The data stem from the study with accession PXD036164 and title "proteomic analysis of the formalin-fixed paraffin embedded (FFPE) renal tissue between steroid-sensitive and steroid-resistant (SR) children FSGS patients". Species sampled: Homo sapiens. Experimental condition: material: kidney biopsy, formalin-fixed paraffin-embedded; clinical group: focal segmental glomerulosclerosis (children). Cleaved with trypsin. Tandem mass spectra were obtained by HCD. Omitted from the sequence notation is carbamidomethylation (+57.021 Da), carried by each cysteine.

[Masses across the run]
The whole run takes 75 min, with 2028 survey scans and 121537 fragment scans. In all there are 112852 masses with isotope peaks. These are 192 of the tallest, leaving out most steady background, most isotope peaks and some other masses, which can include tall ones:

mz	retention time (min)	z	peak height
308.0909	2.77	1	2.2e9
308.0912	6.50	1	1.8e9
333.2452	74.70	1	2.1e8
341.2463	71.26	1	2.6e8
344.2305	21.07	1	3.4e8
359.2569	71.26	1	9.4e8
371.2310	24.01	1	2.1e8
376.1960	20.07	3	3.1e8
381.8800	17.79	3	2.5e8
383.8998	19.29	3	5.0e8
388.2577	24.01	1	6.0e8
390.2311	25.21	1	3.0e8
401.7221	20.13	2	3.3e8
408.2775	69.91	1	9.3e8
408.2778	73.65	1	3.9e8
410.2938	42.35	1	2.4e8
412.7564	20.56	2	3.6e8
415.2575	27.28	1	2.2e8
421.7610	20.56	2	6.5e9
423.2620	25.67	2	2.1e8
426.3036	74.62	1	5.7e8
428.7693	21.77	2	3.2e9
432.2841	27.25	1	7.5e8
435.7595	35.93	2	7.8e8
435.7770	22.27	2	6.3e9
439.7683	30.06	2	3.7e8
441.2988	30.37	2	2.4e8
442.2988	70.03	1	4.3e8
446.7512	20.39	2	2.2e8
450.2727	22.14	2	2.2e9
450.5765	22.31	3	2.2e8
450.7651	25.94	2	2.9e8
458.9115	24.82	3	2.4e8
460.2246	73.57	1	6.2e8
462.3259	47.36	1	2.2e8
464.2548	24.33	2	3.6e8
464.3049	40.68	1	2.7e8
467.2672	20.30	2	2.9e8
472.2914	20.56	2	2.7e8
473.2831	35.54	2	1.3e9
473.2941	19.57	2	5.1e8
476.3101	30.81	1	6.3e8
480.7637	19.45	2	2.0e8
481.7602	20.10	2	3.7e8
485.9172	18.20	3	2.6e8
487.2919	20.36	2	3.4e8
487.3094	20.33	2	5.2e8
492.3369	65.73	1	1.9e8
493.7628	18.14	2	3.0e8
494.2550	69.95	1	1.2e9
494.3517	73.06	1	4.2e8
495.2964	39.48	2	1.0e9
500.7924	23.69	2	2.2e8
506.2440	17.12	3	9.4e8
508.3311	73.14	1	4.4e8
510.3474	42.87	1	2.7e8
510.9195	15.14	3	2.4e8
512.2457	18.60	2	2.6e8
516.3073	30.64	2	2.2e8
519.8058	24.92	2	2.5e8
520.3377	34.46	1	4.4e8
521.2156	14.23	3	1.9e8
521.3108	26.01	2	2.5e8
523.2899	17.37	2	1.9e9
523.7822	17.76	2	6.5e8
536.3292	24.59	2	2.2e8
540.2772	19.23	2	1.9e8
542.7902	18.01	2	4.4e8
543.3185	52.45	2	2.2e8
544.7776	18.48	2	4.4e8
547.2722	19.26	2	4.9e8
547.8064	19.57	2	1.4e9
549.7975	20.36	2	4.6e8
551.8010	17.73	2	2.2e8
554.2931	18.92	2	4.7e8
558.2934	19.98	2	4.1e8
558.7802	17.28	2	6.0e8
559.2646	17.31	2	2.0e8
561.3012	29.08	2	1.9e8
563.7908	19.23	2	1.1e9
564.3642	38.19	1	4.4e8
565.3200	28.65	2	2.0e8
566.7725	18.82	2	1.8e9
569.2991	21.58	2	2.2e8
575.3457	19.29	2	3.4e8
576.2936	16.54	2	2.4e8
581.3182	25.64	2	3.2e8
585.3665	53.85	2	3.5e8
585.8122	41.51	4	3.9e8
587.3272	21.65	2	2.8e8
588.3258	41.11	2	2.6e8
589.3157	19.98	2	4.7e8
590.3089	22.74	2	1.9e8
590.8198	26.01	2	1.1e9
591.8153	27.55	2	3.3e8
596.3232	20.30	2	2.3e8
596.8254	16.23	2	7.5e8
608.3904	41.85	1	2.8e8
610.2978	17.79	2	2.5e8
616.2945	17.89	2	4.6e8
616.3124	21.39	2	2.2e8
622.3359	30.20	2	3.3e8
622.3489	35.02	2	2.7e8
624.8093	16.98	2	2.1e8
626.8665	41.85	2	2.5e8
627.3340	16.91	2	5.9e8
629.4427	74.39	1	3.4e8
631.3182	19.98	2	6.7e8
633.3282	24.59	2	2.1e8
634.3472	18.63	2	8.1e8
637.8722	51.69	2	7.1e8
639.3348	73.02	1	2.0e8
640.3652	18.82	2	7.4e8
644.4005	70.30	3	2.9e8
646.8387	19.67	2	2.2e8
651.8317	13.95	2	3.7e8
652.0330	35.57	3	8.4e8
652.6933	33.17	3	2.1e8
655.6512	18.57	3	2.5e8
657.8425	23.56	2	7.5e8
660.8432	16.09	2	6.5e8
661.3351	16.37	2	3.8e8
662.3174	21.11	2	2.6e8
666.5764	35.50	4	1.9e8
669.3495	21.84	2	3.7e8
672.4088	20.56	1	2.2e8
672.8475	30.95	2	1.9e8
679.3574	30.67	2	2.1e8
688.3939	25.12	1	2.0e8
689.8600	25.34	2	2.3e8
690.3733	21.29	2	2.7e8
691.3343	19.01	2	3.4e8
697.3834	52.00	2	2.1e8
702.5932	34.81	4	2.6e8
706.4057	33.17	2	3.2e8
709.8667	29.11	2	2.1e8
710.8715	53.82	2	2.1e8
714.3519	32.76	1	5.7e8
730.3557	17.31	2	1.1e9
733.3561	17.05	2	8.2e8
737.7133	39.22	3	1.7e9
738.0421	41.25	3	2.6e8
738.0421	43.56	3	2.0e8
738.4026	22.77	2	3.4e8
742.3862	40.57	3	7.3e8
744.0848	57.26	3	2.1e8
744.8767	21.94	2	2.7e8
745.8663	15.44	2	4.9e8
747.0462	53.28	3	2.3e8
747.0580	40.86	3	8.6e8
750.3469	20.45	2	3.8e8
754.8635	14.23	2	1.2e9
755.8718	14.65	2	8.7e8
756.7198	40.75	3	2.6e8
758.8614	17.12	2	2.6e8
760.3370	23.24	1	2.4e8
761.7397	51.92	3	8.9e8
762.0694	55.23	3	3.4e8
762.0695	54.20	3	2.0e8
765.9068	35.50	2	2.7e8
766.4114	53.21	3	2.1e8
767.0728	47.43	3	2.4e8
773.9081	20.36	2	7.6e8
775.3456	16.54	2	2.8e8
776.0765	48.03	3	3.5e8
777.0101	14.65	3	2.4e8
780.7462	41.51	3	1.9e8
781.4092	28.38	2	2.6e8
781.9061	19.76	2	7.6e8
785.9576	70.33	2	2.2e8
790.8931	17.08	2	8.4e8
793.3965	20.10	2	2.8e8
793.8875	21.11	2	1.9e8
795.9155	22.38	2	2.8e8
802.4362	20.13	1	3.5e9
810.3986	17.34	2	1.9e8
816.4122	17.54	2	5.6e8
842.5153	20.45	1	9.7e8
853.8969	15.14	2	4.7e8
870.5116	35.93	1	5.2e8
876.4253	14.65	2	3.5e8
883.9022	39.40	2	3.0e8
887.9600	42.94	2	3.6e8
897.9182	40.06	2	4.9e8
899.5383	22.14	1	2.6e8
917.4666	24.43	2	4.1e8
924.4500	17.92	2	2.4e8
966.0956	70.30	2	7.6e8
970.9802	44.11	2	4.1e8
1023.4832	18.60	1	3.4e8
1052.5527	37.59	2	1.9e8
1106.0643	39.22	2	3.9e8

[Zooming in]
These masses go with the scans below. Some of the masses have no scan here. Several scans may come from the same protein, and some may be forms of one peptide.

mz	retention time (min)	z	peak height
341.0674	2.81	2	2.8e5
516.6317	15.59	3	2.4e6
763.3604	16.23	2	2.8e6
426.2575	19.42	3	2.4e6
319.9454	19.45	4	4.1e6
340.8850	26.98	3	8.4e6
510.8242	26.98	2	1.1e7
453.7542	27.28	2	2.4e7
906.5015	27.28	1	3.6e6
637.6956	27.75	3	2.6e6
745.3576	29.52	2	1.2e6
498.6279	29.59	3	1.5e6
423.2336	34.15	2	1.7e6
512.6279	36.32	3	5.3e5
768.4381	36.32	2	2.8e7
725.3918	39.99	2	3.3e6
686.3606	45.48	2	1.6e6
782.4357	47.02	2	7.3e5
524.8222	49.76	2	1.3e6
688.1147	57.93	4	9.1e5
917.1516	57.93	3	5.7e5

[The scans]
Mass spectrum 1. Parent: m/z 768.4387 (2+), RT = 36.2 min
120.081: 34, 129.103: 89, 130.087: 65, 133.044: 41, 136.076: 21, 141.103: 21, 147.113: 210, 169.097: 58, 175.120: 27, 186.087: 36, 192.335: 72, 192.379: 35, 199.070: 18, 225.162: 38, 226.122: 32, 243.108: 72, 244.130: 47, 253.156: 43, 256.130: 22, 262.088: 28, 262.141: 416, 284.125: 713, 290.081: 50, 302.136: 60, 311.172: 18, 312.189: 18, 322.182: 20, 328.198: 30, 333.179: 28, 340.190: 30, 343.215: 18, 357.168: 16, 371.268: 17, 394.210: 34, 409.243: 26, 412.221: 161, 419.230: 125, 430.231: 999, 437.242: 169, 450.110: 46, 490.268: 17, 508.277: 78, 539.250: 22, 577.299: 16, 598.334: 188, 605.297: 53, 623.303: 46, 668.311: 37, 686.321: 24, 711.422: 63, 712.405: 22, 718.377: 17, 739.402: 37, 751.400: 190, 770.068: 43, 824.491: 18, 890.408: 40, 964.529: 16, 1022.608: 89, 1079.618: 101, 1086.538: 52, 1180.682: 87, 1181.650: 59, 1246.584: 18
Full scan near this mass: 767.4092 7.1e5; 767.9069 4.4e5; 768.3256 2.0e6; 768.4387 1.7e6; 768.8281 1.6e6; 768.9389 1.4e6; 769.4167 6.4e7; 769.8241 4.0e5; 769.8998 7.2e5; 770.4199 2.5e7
Proposed peptide: GQGLTGPTLLPGTPAR
Confidence in the match: high
Fragment assignments:
175.120 y1 +R
343.215 y3 +PA
598.334 y6 +PGT
711.422 y7 +L
824.491 y8 +L
1022.608 y10 +PT
1079.618 y11 +G
1180.682 y12 +T
186.087 b2 +GQ
243.108 b3 +G
Likely interfering peptide: CECPVGFFYNDK/2 at m/z 768.33, with y1 147.113, y2 262.141, b2 290.081, b3 450.110, y4 539.250, y5 686.321, y7 890.408

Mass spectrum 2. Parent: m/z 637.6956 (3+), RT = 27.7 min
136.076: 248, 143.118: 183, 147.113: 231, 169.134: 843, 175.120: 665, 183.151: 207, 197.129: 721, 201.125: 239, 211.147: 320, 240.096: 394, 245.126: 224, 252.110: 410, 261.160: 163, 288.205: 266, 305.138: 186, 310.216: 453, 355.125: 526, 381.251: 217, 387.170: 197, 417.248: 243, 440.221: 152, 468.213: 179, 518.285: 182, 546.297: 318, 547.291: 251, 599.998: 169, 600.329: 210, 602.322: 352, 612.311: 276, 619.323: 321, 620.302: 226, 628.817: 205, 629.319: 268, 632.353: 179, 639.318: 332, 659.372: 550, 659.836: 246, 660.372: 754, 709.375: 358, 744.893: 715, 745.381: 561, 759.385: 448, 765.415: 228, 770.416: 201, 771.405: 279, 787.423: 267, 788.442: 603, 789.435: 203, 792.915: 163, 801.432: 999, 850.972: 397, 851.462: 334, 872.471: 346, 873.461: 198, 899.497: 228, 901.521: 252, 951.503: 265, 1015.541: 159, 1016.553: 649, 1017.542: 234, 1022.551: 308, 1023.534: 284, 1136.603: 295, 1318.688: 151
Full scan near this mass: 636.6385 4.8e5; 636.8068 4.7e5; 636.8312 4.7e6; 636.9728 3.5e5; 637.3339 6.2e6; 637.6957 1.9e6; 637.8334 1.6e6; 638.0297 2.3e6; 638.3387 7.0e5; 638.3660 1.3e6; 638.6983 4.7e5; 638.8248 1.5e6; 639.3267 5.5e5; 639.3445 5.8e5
Proposed peptide: none found

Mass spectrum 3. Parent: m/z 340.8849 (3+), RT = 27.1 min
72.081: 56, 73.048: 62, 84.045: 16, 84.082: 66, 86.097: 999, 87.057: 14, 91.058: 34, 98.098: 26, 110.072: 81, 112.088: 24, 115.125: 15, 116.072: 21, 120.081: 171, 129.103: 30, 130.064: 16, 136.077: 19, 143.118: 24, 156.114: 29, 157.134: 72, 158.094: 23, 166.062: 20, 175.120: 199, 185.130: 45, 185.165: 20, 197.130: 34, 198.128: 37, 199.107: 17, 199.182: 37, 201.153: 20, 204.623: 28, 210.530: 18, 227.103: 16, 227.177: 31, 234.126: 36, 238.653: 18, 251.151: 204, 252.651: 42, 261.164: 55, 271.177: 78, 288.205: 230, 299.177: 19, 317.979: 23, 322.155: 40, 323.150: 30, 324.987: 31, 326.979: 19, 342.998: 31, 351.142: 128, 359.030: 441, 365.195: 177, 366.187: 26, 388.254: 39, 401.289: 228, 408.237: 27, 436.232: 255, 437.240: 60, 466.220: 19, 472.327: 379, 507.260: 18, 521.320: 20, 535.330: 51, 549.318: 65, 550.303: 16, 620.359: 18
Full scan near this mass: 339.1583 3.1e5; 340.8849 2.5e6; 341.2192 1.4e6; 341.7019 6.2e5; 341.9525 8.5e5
Proposed peptide: LHNALALIR
Confidence in the match: very high
Fragment assignments:
175.120 y1 +R
288.205 y2 +I
401.289 y3 +L
472.327 y4 +A
251.151 b2 +LH
365.195 b3 +N
436.232 b4 +A
549.318 b5 +L
620.359 b6 +A
158.094 y1-NH3
271.177 y2-NH3
408.237 a4
521.320 a5
157.134 int(AL-CO)
185.130 int(AL)
199.182 int(LI-CO)
227.177 int(LI)
323.150 int(HNA)
86.097 immonium L/I
87.057 immonium N
110.072 immonium H
112.088 immonium R-NH3

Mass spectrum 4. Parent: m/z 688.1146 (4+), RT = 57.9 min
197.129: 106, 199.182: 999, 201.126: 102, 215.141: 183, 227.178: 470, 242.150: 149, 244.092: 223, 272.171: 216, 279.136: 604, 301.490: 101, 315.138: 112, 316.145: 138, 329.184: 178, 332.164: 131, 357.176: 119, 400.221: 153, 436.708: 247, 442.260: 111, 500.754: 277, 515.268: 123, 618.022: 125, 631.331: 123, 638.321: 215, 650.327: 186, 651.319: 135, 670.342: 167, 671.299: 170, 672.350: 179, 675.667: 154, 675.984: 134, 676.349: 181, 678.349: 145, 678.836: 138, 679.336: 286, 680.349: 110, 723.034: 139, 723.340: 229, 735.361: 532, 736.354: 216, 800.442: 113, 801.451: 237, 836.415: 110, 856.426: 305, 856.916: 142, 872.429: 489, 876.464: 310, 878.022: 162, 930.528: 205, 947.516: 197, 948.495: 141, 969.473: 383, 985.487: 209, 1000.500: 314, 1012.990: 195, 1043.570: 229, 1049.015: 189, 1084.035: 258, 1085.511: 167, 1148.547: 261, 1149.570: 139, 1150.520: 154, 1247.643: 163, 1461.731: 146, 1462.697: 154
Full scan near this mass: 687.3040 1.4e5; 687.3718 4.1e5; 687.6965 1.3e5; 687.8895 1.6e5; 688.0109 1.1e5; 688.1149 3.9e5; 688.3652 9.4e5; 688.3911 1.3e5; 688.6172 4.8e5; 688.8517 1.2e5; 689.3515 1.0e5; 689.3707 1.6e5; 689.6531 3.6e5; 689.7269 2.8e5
Proposed peptide: ILGEGIAASPEHIDVVYLHGYGWPR
Confidence in the match: very high
Fragment assignments:
272.171 y2 +PR
515.268 y4 +GW
678.349 y5 +Y
735.361 y6 +G
872.429 y7 +H
436.708 y7(2+)
985.487 y8 +L
1148.547 y9 +Y
1247.643 y10 +V
1461.731 y12 +DV
856.426 y14(2+) +HI
969.473 y16(2+) +PE
1012.990 y17(2+) +S
675.667 y17(3+)
1084.035 y19(2+) +AA
723.034 y19(3+)
227.178 b2 +IL
672.350 b19(3+)
199.182 a2
242.150 int(GIA)
244.092 int(GEG)
357.176 int(LGEG)

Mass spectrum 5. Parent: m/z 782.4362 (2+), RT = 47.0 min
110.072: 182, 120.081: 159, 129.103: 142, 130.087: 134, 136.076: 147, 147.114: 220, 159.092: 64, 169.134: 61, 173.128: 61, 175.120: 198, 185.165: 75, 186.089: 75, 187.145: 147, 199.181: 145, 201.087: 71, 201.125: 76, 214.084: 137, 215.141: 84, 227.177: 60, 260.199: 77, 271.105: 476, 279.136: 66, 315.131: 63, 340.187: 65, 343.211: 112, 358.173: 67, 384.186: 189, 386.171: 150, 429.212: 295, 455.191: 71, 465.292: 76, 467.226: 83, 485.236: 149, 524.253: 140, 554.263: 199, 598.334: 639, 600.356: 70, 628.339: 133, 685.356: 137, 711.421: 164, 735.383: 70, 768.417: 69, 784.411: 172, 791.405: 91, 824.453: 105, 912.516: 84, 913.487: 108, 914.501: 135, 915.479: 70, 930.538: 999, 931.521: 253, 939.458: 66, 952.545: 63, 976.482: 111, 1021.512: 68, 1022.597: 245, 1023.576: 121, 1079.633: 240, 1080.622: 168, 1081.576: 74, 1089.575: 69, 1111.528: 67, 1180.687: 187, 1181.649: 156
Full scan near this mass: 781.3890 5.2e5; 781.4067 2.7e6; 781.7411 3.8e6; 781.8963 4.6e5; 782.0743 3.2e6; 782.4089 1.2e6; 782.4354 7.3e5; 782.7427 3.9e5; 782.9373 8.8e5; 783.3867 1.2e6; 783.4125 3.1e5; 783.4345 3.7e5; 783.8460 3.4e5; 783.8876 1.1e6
Relative to scan 1, this peptide measures about 27.99 Da heavier. Shared peaks include scan 1's y1, y3, y6, y7, y10, y11 and y12. Shifted by that mass: that scan's b2 to 214.084, b3 to 271.105.
Proposed peptide: [Formyl]-GQGLTGPTLLPGTPAR
Confidence in the match: high
Fragment assignments:
175.120 y1 +R
343.211 y3 +PA
598.334 y6 +PGT
711.421 y7 +L
1022.597 y10 +PTL
1079.633 y11 +G
1180.687 y12 +T
214.084 b2 +[Formyl]-GQ
271.105 b3 +G
384.186 b4 +L
485.236 b5 +T
467.226 b5-H2O
524.253 b6-H2O
186.089 a2

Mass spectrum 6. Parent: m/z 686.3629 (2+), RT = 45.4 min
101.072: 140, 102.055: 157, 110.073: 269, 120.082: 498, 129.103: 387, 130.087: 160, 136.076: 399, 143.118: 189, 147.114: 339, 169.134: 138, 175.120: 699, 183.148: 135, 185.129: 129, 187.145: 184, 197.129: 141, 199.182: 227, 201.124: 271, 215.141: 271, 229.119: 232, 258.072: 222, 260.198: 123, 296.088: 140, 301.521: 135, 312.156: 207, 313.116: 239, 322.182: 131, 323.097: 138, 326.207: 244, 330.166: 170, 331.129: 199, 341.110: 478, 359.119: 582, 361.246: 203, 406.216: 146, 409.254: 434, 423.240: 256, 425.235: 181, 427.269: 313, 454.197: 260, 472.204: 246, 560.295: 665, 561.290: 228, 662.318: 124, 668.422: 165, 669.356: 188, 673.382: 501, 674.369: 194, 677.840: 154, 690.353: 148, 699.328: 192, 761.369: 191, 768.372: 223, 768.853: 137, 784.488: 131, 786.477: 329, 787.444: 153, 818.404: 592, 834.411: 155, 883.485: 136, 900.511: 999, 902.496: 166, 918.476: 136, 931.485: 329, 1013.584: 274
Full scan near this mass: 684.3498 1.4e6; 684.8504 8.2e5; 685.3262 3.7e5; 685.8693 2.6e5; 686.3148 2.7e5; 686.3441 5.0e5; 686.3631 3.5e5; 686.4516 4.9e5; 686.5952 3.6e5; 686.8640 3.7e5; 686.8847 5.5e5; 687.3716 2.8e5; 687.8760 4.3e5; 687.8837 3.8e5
Proposed peptide: unassigned

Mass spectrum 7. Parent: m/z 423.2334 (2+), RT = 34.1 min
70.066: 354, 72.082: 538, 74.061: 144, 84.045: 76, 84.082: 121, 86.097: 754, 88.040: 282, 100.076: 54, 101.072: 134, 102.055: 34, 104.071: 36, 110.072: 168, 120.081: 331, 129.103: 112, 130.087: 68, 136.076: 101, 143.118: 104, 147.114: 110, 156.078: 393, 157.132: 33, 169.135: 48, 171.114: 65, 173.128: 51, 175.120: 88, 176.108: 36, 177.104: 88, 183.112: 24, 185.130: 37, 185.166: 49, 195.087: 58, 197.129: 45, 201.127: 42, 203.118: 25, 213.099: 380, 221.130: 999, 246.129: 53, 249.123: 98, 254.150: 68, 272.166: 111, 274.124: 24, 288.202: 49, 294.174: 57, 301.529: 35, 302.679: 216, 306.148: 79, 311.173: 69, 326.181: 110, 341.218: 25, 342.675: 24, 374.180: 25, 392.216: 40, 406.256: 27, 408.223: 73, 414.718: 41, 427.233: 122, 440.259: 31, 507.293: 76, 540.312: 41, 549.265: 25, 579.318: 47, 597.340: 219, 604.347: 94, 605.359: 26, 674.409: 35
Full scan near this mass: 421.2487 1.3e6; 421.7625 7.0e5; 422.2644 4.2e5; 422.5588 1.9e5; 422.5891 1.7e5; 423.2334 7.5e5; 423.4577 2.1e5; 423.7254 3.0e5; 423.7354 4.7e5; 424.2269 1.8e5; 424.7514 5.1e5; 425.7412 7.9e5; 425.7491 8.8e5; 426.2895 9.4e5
Proposed peptide: TFGLTLGH
Confidence in the match: very high
Fragment assignments:
156.078 y1 +H
213.099 y2 +G
326.181 y3 +L
427.233 y4 +T
540.312 y5 +L
597.340 y6 +G
249.123 b2 +TF
306.148 b3 +G
195.087 y2-H2O
579.318 y6-H2O
74.061 a1
221.130 a2
414.718 prec-NH3(2+)
143.118 int(GL-CO)
171.114 int(GL)
86.097 immonium L/I
110.072 immonium H
120.081 immonium F

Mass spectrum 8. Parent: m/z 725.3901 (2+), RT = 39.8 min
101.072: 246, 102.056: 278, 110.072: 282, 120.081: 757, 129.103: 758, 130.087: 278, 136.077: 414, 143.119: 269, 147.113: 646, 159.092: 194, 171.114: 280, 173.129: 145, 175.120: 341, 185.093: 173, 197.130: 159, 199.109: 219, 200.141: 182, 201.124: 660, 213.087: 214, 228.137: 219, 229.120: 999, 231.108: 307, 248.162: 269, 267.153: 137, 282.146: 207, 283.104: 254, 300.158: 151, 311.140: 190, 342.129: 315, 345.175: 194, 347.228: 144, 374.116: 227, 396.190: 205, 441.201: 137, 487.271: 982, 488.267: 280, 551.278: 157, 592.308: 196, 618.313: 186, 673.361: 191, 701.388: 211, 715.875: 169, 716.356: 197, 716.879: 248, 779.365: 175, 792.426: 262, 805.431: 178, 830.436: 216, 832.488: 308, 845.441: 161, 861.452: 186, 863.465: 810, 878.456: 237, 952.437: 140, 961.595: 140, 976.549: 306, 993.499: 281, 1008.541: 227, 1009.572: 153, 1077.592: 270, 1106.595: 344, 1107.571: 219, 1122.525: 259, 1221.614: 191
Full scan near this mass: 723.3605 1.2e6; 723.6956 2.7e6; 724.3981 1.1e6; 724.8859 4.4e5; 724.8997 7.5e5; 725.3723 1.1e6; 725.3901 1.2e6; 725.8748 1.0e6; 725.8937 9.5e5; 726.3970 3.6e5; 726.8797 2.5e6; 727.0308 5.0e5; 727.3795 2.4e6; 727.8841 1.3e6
Proposed peptide: SSPTTIATVMNLSK
Confidence in the match: very high
Fragment assignments:
147.113 y1 +K
347.228 y3 +LS
592.308 y5 +MN
792.426 y7 +TV
863.465 y8 +A
976.549 y9 +I
1077.592 y10 +T
129.103 y1-H2O
130.087 y1-NH3
673.361 y6-H2O
845.441 y8-H2O

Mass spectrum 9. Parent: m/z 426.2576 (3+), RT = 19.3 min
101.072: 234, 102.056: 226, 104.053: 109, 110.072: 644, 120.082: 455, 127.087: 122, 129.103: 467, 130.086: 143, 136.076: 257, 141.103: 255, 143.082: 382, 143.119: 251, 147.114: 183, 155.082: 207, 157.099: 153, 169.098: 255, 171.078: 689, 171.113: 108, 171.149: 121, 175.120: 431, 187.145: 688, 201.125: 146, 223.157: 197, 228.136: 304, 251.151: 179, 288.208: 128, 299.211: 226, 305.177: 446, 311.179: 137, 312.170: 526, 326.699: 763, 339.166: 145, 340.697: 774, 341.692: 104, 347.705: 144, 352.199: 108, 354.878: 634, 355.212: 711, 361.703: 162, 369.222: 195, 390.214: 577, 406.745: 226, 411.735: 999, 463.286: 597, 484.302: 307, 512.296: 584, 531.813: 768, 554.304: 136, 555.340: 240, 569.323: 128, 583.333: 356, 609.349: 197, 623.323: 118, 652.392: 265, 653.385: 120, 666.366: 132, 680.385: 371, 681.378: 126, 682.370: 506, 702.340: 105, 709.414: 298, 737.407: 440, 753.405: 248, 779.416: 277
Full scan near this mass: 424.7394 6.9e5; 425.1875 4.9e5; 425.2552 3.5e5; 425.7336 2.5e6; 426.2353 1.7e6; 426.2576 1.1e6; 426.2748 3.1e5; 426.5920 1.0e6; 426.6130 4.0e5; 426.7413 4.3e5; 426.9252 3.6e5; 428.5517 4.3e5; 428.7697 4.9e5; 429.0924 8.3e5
Proposed peptide: TIHLSSIRPPR
Confidence in the match: very high
Fragment assignments:
175.120 y1 +R
369.222 y3 +PP
406.745 y7(2+)
463.286 y8(2+) +L
531.813 y9(2+) +H
354.878 y9(3+)
352.199 b3 +TIH
187.145 a2
110.072 immonium H
355.212 y9(3+) 13C

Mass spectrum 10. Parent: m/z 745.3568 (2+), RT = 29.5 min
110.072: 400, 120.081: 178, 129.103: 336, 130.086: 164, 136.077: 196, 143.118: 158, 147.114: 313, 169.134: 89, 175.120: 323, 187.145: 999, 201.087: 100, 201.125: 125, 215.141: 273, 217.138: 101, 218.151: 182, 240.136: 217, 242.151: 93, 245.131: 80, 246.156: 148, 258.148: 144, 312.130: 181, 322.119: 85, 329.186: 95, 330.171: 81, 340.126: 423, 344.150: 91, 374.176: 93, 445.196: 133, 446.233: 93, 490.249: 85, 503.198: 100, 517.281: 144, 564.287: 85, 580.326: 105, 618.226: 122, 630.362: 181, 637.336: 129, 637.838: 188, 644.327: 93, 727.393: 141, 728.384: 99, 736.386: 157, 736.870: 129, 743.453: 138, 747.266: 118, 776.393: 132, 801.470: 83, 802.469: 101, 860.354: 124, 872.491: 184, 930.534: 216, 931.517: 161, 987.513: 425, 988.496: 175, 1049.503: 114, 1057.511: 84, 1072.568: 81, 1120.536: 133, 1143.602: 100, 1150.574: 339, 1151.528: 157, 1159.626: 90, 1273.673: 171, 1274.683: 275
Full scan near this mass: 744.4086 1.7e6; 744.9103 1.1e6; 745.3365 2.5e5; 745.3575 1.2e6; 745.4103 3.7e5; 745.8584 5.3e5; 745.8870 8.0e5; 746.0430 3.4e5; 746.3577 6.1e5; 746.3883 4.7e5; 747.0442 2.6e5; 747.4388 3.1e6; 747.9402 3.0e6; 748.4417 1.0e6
Proposed peptide: [Formyl]-SSHYDELLAAEAR
Confidence in the match: moderate
Next best: S[Formyl]SHYDELLAAEAR (very low); SS[Formyl]HYDELLAAEAR (very low)
Fragment assignments (first sequence):
175.120 y1 +R
246.156 y2 +A
446.233 y4 +AE
517.281 y5 +A
630.362 y6 +L
743.453 y7 +L
872.491 y8 +E
987.513 y9 +D
1150.574 y10 +Y
644.327 y11(2+) +H
340.126 b3 +[Formyl]-SSH
503.198 b4 +Y
618.226 b5 +D
747.266 b6 +E
860.354 b7 +L
322.119 b3-H2O
312.130 a3
110.072 immonium H
136.077 immonium Y

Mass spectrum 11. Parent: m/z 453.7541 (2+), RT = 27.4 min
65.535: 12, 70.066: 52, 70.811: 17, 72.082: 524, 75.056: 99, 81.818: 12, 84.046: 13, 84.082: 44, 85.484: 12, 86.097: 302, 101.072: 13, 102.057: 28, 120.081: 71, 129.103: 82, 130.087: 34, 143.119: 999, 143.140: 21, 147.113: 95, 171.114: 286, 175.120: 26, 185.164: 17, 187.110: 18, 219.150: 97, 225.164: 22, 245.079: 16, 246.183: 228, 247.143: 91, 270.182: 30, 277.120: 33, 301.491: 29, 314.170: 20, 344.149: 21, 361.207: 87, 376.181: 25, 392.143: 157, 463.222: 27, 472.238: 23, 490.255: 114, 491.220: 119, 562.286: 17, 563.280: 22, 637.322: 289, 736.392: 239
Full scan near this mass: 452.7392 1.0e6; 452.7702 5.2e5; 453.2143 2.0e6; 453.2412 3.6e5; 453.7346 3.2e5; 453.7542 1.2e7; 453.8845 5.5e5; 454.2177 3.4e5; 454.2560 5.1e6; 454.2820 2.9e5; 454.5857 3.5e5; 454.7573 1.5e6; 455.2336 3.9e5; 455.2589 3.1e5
Proposed peptide: GIVFEDVK
Confidence in the match: very high
Fragment assignments:
147.113 y1 +K
246.183 y2 +V
361.207 y3 +D
490.255 y4 +E
637.322 y5 +F
736.392 y6 +V
171.114 b2 +GI
270.182 b3 +V
129.103 y1-H2O
130.087 y1-NH3
472.238 y4-H2O
143.119 a2
219.150 int(VF-CO)
245.079 int(ED)
247.143 int(VF)
277.120 int(FE)
344.149 int(EDV)
72.082 immonium V
84.046 immonium E-H2O
84.082 immonium K-NH3
86.097 immonium L/I
102.057 immonium E
120.081 immonium F

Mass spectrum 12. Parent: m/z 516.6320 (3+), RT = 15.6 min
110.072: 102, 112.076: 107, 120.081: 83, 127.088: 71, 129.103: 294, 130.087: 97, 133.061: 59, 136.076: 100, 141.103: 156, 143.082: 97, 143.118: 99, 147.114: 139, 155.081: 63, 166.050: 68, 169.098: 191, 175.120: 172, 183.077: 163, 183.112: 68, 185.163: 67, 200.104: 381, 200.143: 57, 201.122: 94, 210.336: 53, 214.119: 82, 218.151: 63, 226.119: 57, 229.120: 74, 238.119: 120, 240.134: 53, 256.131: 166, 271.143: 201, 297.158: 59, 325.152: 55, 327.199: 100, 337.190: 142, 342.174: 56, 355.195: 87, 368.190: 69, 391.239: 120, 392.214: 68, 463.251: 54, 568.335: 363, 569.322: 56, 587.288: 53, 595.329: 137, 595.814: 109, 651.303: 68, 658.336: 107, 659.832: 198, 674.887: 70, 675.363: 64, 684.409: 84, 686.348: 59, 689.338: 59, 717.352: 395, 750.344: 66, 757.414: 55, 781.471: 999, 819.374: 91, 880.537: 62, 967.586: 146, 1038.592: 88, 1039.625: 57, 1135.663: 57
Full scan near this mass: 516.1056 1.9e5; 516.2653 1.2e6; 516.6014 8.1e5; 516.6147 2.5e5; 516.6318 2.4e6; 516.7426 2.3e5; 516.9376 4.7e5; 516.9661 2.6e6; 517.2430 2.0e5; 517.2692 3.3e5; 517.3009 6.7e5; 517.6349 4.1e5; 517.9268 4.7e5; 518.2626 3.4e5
Proposed peptide: AQAAAPASVPAQAPK[Methyl]R
Confidence in the match: moderate
Fragment assignments:
175.120 y1 +R
684.409 y6
781.471 y7 +P
391.239 y7(2+)
880.537 y8 +V
967.586 y9 +S
1038.592 y10 +A
1135.663 y11 +P
568.335 y11(2+)
674.887 y14(2+) +AAA
200.104 b2 +AQ
271.143 b3 +A
342.174 b4 +A
595.329 y12-NH3(2+)
183.077 b2-NH3
325.152 b4-NH3
651.303 b8-NH3
141.103 int(AP-CO)
143.082 int(AA)
169.098 int(AP)
214.119 int(AAA)
238.119 int(PAS-H2O)
240.134 int(AAP)
256.131 int(PAS)
297.158 int(PAQ)

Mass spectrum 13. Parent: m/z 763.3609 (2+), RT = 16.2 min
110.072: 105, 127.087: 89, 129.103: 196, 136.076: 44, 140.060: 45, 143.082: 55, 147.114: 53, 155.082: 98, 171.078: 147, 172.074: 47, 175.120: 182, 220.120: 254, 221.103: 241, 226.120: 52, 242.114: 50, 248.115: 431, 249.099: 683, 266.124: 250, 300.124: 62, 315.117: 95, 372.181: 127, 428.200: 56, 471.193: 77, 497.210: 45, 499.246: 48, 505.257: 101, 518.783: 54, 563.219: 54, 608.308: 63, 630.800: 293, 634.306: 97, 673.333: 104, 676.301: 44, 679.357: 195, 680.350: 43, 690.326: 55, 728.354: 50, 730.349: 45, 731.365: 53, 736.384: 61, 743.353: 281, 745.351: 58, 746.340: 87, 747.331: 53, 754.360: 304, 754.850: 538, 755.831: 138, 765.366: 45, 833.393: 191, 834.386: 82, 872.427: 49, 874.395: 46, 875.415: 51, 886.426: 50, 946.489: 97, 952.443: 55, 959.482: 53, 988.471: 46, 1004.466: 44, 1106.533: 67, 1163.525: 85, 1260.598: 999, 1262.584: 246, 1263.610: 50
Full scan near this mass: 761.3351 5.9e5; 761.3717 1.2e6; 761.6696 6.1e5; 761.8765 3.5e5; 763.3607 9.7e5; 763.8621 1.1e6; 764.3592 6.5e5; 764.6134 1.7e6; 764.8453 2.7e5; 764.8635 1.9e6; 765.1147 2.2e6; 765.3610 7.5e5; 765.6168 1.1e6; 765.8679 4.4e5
Proposed peptide: QHPGCLAQEACVR
Confidence in the match: very high
Fragment assignments:
175.120 y1 +R
505.257 y4 +ACV
634.306 y5 +E
833.393 y7 +AQ
946.489 y8 +L
1163.525 y10 +GC
1260.598 y11 +P
630.800 y11(2+)
266.124 b2 +QH
676.301 b12(2+)
690.326 y12-H2O(2+)
248.115 b2-H2O
249.099 b2-NH3
746.340 b7-H2O
747.331 b7-NH3
874.395 b8-H2O
754.360 prec-H2O(2+)
754.850 prec-NH3(2+)
127.087 int(PG-CO)
155.082 int(PG)
428.200 int(PGCL)
110.072 immonium H

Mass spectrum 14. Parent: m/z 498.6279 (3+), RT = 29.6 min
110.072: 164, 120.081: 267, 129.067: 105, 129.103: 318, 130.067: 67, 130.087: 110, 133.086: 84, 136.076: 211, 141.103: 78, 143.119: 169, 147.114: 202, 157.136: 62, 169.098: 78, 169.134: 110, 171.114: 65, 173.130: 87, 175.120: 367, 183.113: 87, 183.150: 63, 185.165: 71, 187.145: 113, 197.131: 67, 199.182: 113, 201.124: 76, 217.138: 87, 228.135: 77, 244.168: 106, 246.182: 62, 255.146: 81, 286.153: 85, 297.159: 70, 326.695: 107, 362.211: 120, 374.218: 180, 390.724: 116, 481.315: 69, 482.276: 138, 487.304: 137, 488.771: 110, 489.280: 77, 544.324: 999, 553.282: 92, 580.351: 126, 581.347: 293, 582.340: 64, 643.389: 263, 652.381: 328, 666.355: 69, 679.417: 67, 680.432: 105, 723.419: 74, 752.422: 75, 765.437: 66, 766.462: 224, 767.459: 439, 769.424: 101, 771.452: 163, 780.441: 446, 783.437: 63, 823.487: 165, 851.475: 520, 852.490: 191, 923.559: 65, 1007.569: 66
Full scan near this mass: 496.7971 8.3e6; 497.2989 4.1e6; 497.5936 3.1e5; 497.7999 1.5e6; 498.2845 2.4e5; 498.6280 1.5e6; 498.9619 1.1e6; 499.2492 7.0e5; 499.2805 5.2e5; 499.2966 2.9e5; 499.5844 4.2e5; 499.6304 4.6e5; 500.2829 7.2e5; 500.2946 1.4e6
Proposed peptide: [Formyl]-TRPVVAAGAVGLAQR
Confidence in the match: low
Next best: T[Formyl]RPVVAAGAVGLAQR (very low)
Fragment assignments (first sequence):
175.120 y1 +R
374.218 y3 +AQ
487.304 y4 +L
544.324 y5 +G
643.389 y6 +V
771.452 y8 +GA
286.153 b2 +[Formyl]-TR
482.276 b4 +PV
581.347 b5 +V
652.381 b6 +A
326.695 b6(2+)
723.419 b7 +A
362.211 b7(2+)
780.441 b8 +G
390.724 b8(2+)
851.475 b9 +A
1007.569 b11 +VG
823.487 a9
129.067 int(AG)
143.119 int(VA-CO)
169.134 int(PV-CO)
171.114 int(VA)
197.131 int(PV)
228.135 int(GAV)

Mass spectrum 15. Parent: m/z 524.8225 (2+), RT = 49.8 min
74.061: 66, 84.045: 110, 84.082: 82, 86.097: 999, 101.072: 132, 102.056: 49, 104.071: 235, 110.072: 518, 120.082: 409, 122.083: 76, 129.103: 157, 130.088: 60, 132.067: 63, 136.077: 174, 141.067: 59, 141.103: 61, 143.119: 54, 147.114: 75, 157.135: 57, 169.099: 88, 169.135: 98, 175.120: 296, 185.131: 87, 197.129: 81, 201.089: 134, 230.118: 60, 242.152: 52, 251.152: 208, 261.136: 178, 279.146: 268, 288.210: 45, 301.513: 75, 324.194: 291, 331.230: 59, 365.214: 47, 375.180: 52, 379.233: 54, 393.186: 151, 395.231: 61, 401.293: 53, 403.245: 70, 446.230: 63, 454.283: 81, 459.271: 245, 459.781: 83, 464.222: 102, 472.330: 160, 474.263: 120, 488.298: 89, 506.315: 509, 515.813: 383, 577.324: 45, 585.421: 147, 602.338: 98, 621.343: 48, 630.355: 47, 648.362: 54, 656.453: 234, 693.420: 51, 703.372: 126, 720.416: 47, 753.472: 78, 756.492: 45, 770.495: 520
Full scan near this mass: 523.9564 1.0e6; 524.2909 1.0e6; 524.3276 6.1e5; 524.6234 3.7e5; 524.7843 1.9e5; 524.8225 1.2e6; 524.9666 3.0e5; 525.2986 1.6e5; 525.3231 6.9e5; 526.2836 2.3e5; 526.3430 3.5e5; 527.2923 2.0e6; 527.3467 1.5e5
Relative to scan 3, this peptide measures about 28.00 Da heavier. Recurring here: scan 3's y1, y2, y3 and y4. Shifted by that mass: scan 3's b2 to 279.146, b3 to 393.186, b4 to 464.222, b5 to 577.324, b6 to 648.362.
Proposed peptide: [Formyl]-LHNALALIR
Confidence in the match: high
Fragment assignments:
175.120 y1 +R
288.210 y2 +I
401.293 y3 +L
472.330 y4 +A
585.421 y5 +L
656.453 y6 +A
770.495 y7 +N
454.283 y8(2+) +H
279.146 b2 +[Formyl]-LH
393.186 b3 +N
464.222 b4 +A
577.324 b5 +L
648.362 b6 +A
753.472 y7-NH3
261.136 b2-H2O
375.180 b3-H2O
251.152 a2
515.813 prec-H2O(2+)
157.135 int(AL-CO)
185.131 int(AL)
86.097 immonium L/I
110.072 immonium H

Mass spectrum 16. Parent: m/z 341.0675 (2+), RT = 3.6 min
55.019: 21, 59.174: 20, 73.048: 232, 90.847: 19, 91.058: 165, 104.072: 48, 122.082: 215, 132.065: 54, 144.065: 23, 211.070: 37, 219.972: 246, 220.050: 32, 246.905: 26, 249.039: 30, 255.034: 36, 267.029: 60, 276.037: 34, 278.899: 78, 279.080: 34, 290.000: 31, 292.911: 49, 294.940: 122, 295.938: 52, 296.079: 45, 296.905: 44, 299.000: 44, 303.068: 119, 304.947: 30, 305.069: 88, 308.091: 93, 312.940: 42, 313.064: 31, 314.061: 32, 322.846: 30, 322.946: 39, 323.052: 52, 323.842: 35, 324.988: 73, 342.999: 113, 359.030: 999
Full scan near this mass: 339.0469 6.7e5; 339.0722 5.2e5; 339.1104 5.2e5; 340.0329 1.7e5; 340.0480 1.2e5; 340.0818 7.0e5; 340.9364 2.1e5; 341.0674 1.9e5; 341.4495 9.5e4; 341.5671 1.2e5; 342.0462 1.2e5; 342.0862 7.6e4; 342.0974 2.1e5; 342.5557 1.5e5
Proposed peptide: not identified

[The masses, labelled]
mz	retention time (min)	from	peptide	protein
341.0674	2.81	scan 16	no label	-
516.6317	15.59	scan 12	AQAAAPASVPAQAPK[Methyl]R (uncertain)	RPL29, if the peptide is right
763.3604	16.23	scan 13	QHPGCLAQEACVR	EHHADH
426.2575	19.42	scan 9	TIHLSSIRPPR	SND1
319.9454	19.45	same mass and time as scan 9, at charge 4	TIHLSSIRPPR	SND1
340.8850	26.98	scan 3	LHNALALIR	EHHADH
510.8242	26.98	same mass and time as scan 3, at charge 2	LHNALALIR	EHHADH
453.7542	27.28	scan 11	GIVFEDVK	ACADM
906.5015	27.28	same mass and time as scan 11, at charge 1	GIVFEDVK	ACADM
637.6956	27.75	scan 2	no label	-
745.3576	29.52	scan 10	[Formyl]-SSHYDELLAAEAR (site uncertain)	SND1
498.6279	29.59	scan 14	[Formyl]-TRPVVAAGAVGLAQR (only a guess)	ACADM, if the peptide is right
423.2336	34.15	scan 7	TFGLTLGH	EHHADH
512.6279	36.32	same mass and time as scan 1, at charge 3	GQGLTGPTLLPGTPAR	EHHADH
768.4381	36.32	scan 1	GQGLTGPTLLPGTPAR	EHHADH
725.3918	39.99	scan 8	SSPTTIATVMNLSK	EHHADH
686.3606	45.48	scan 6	no label	-
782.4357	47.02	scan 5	[Formyl]-GQGLTGPTLLPGTPAR	EHHADH
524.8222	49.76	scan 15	[Formyl]-LHNALALIR	EHHADH
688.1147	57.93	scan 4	ILGEGIAASPEHIDVVYLHGYGWPR	EHHADH
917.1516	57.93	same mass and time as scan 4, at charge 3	ILGEGIAASPEHIDVVYLHGYGWPR	EHHADH

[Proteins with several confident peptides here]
- Scans 1, 3, 4, 5, 7, 8, 13 and 15: 6 peptides of Peroxisomal bifunctional enzyme (EHHADH, Q08426). These scans cover residues 7-15, 71-78, 223-235, 451-464, 536-551 and 634-658 of its 723 residues.
- Scans 9 and 10: 2 peptides of Staphylococcal nuclease domain-containing protein 1 (SND1, Q7KZF4). These scans cover residues 367-377 and 473-485 of its 910 residues.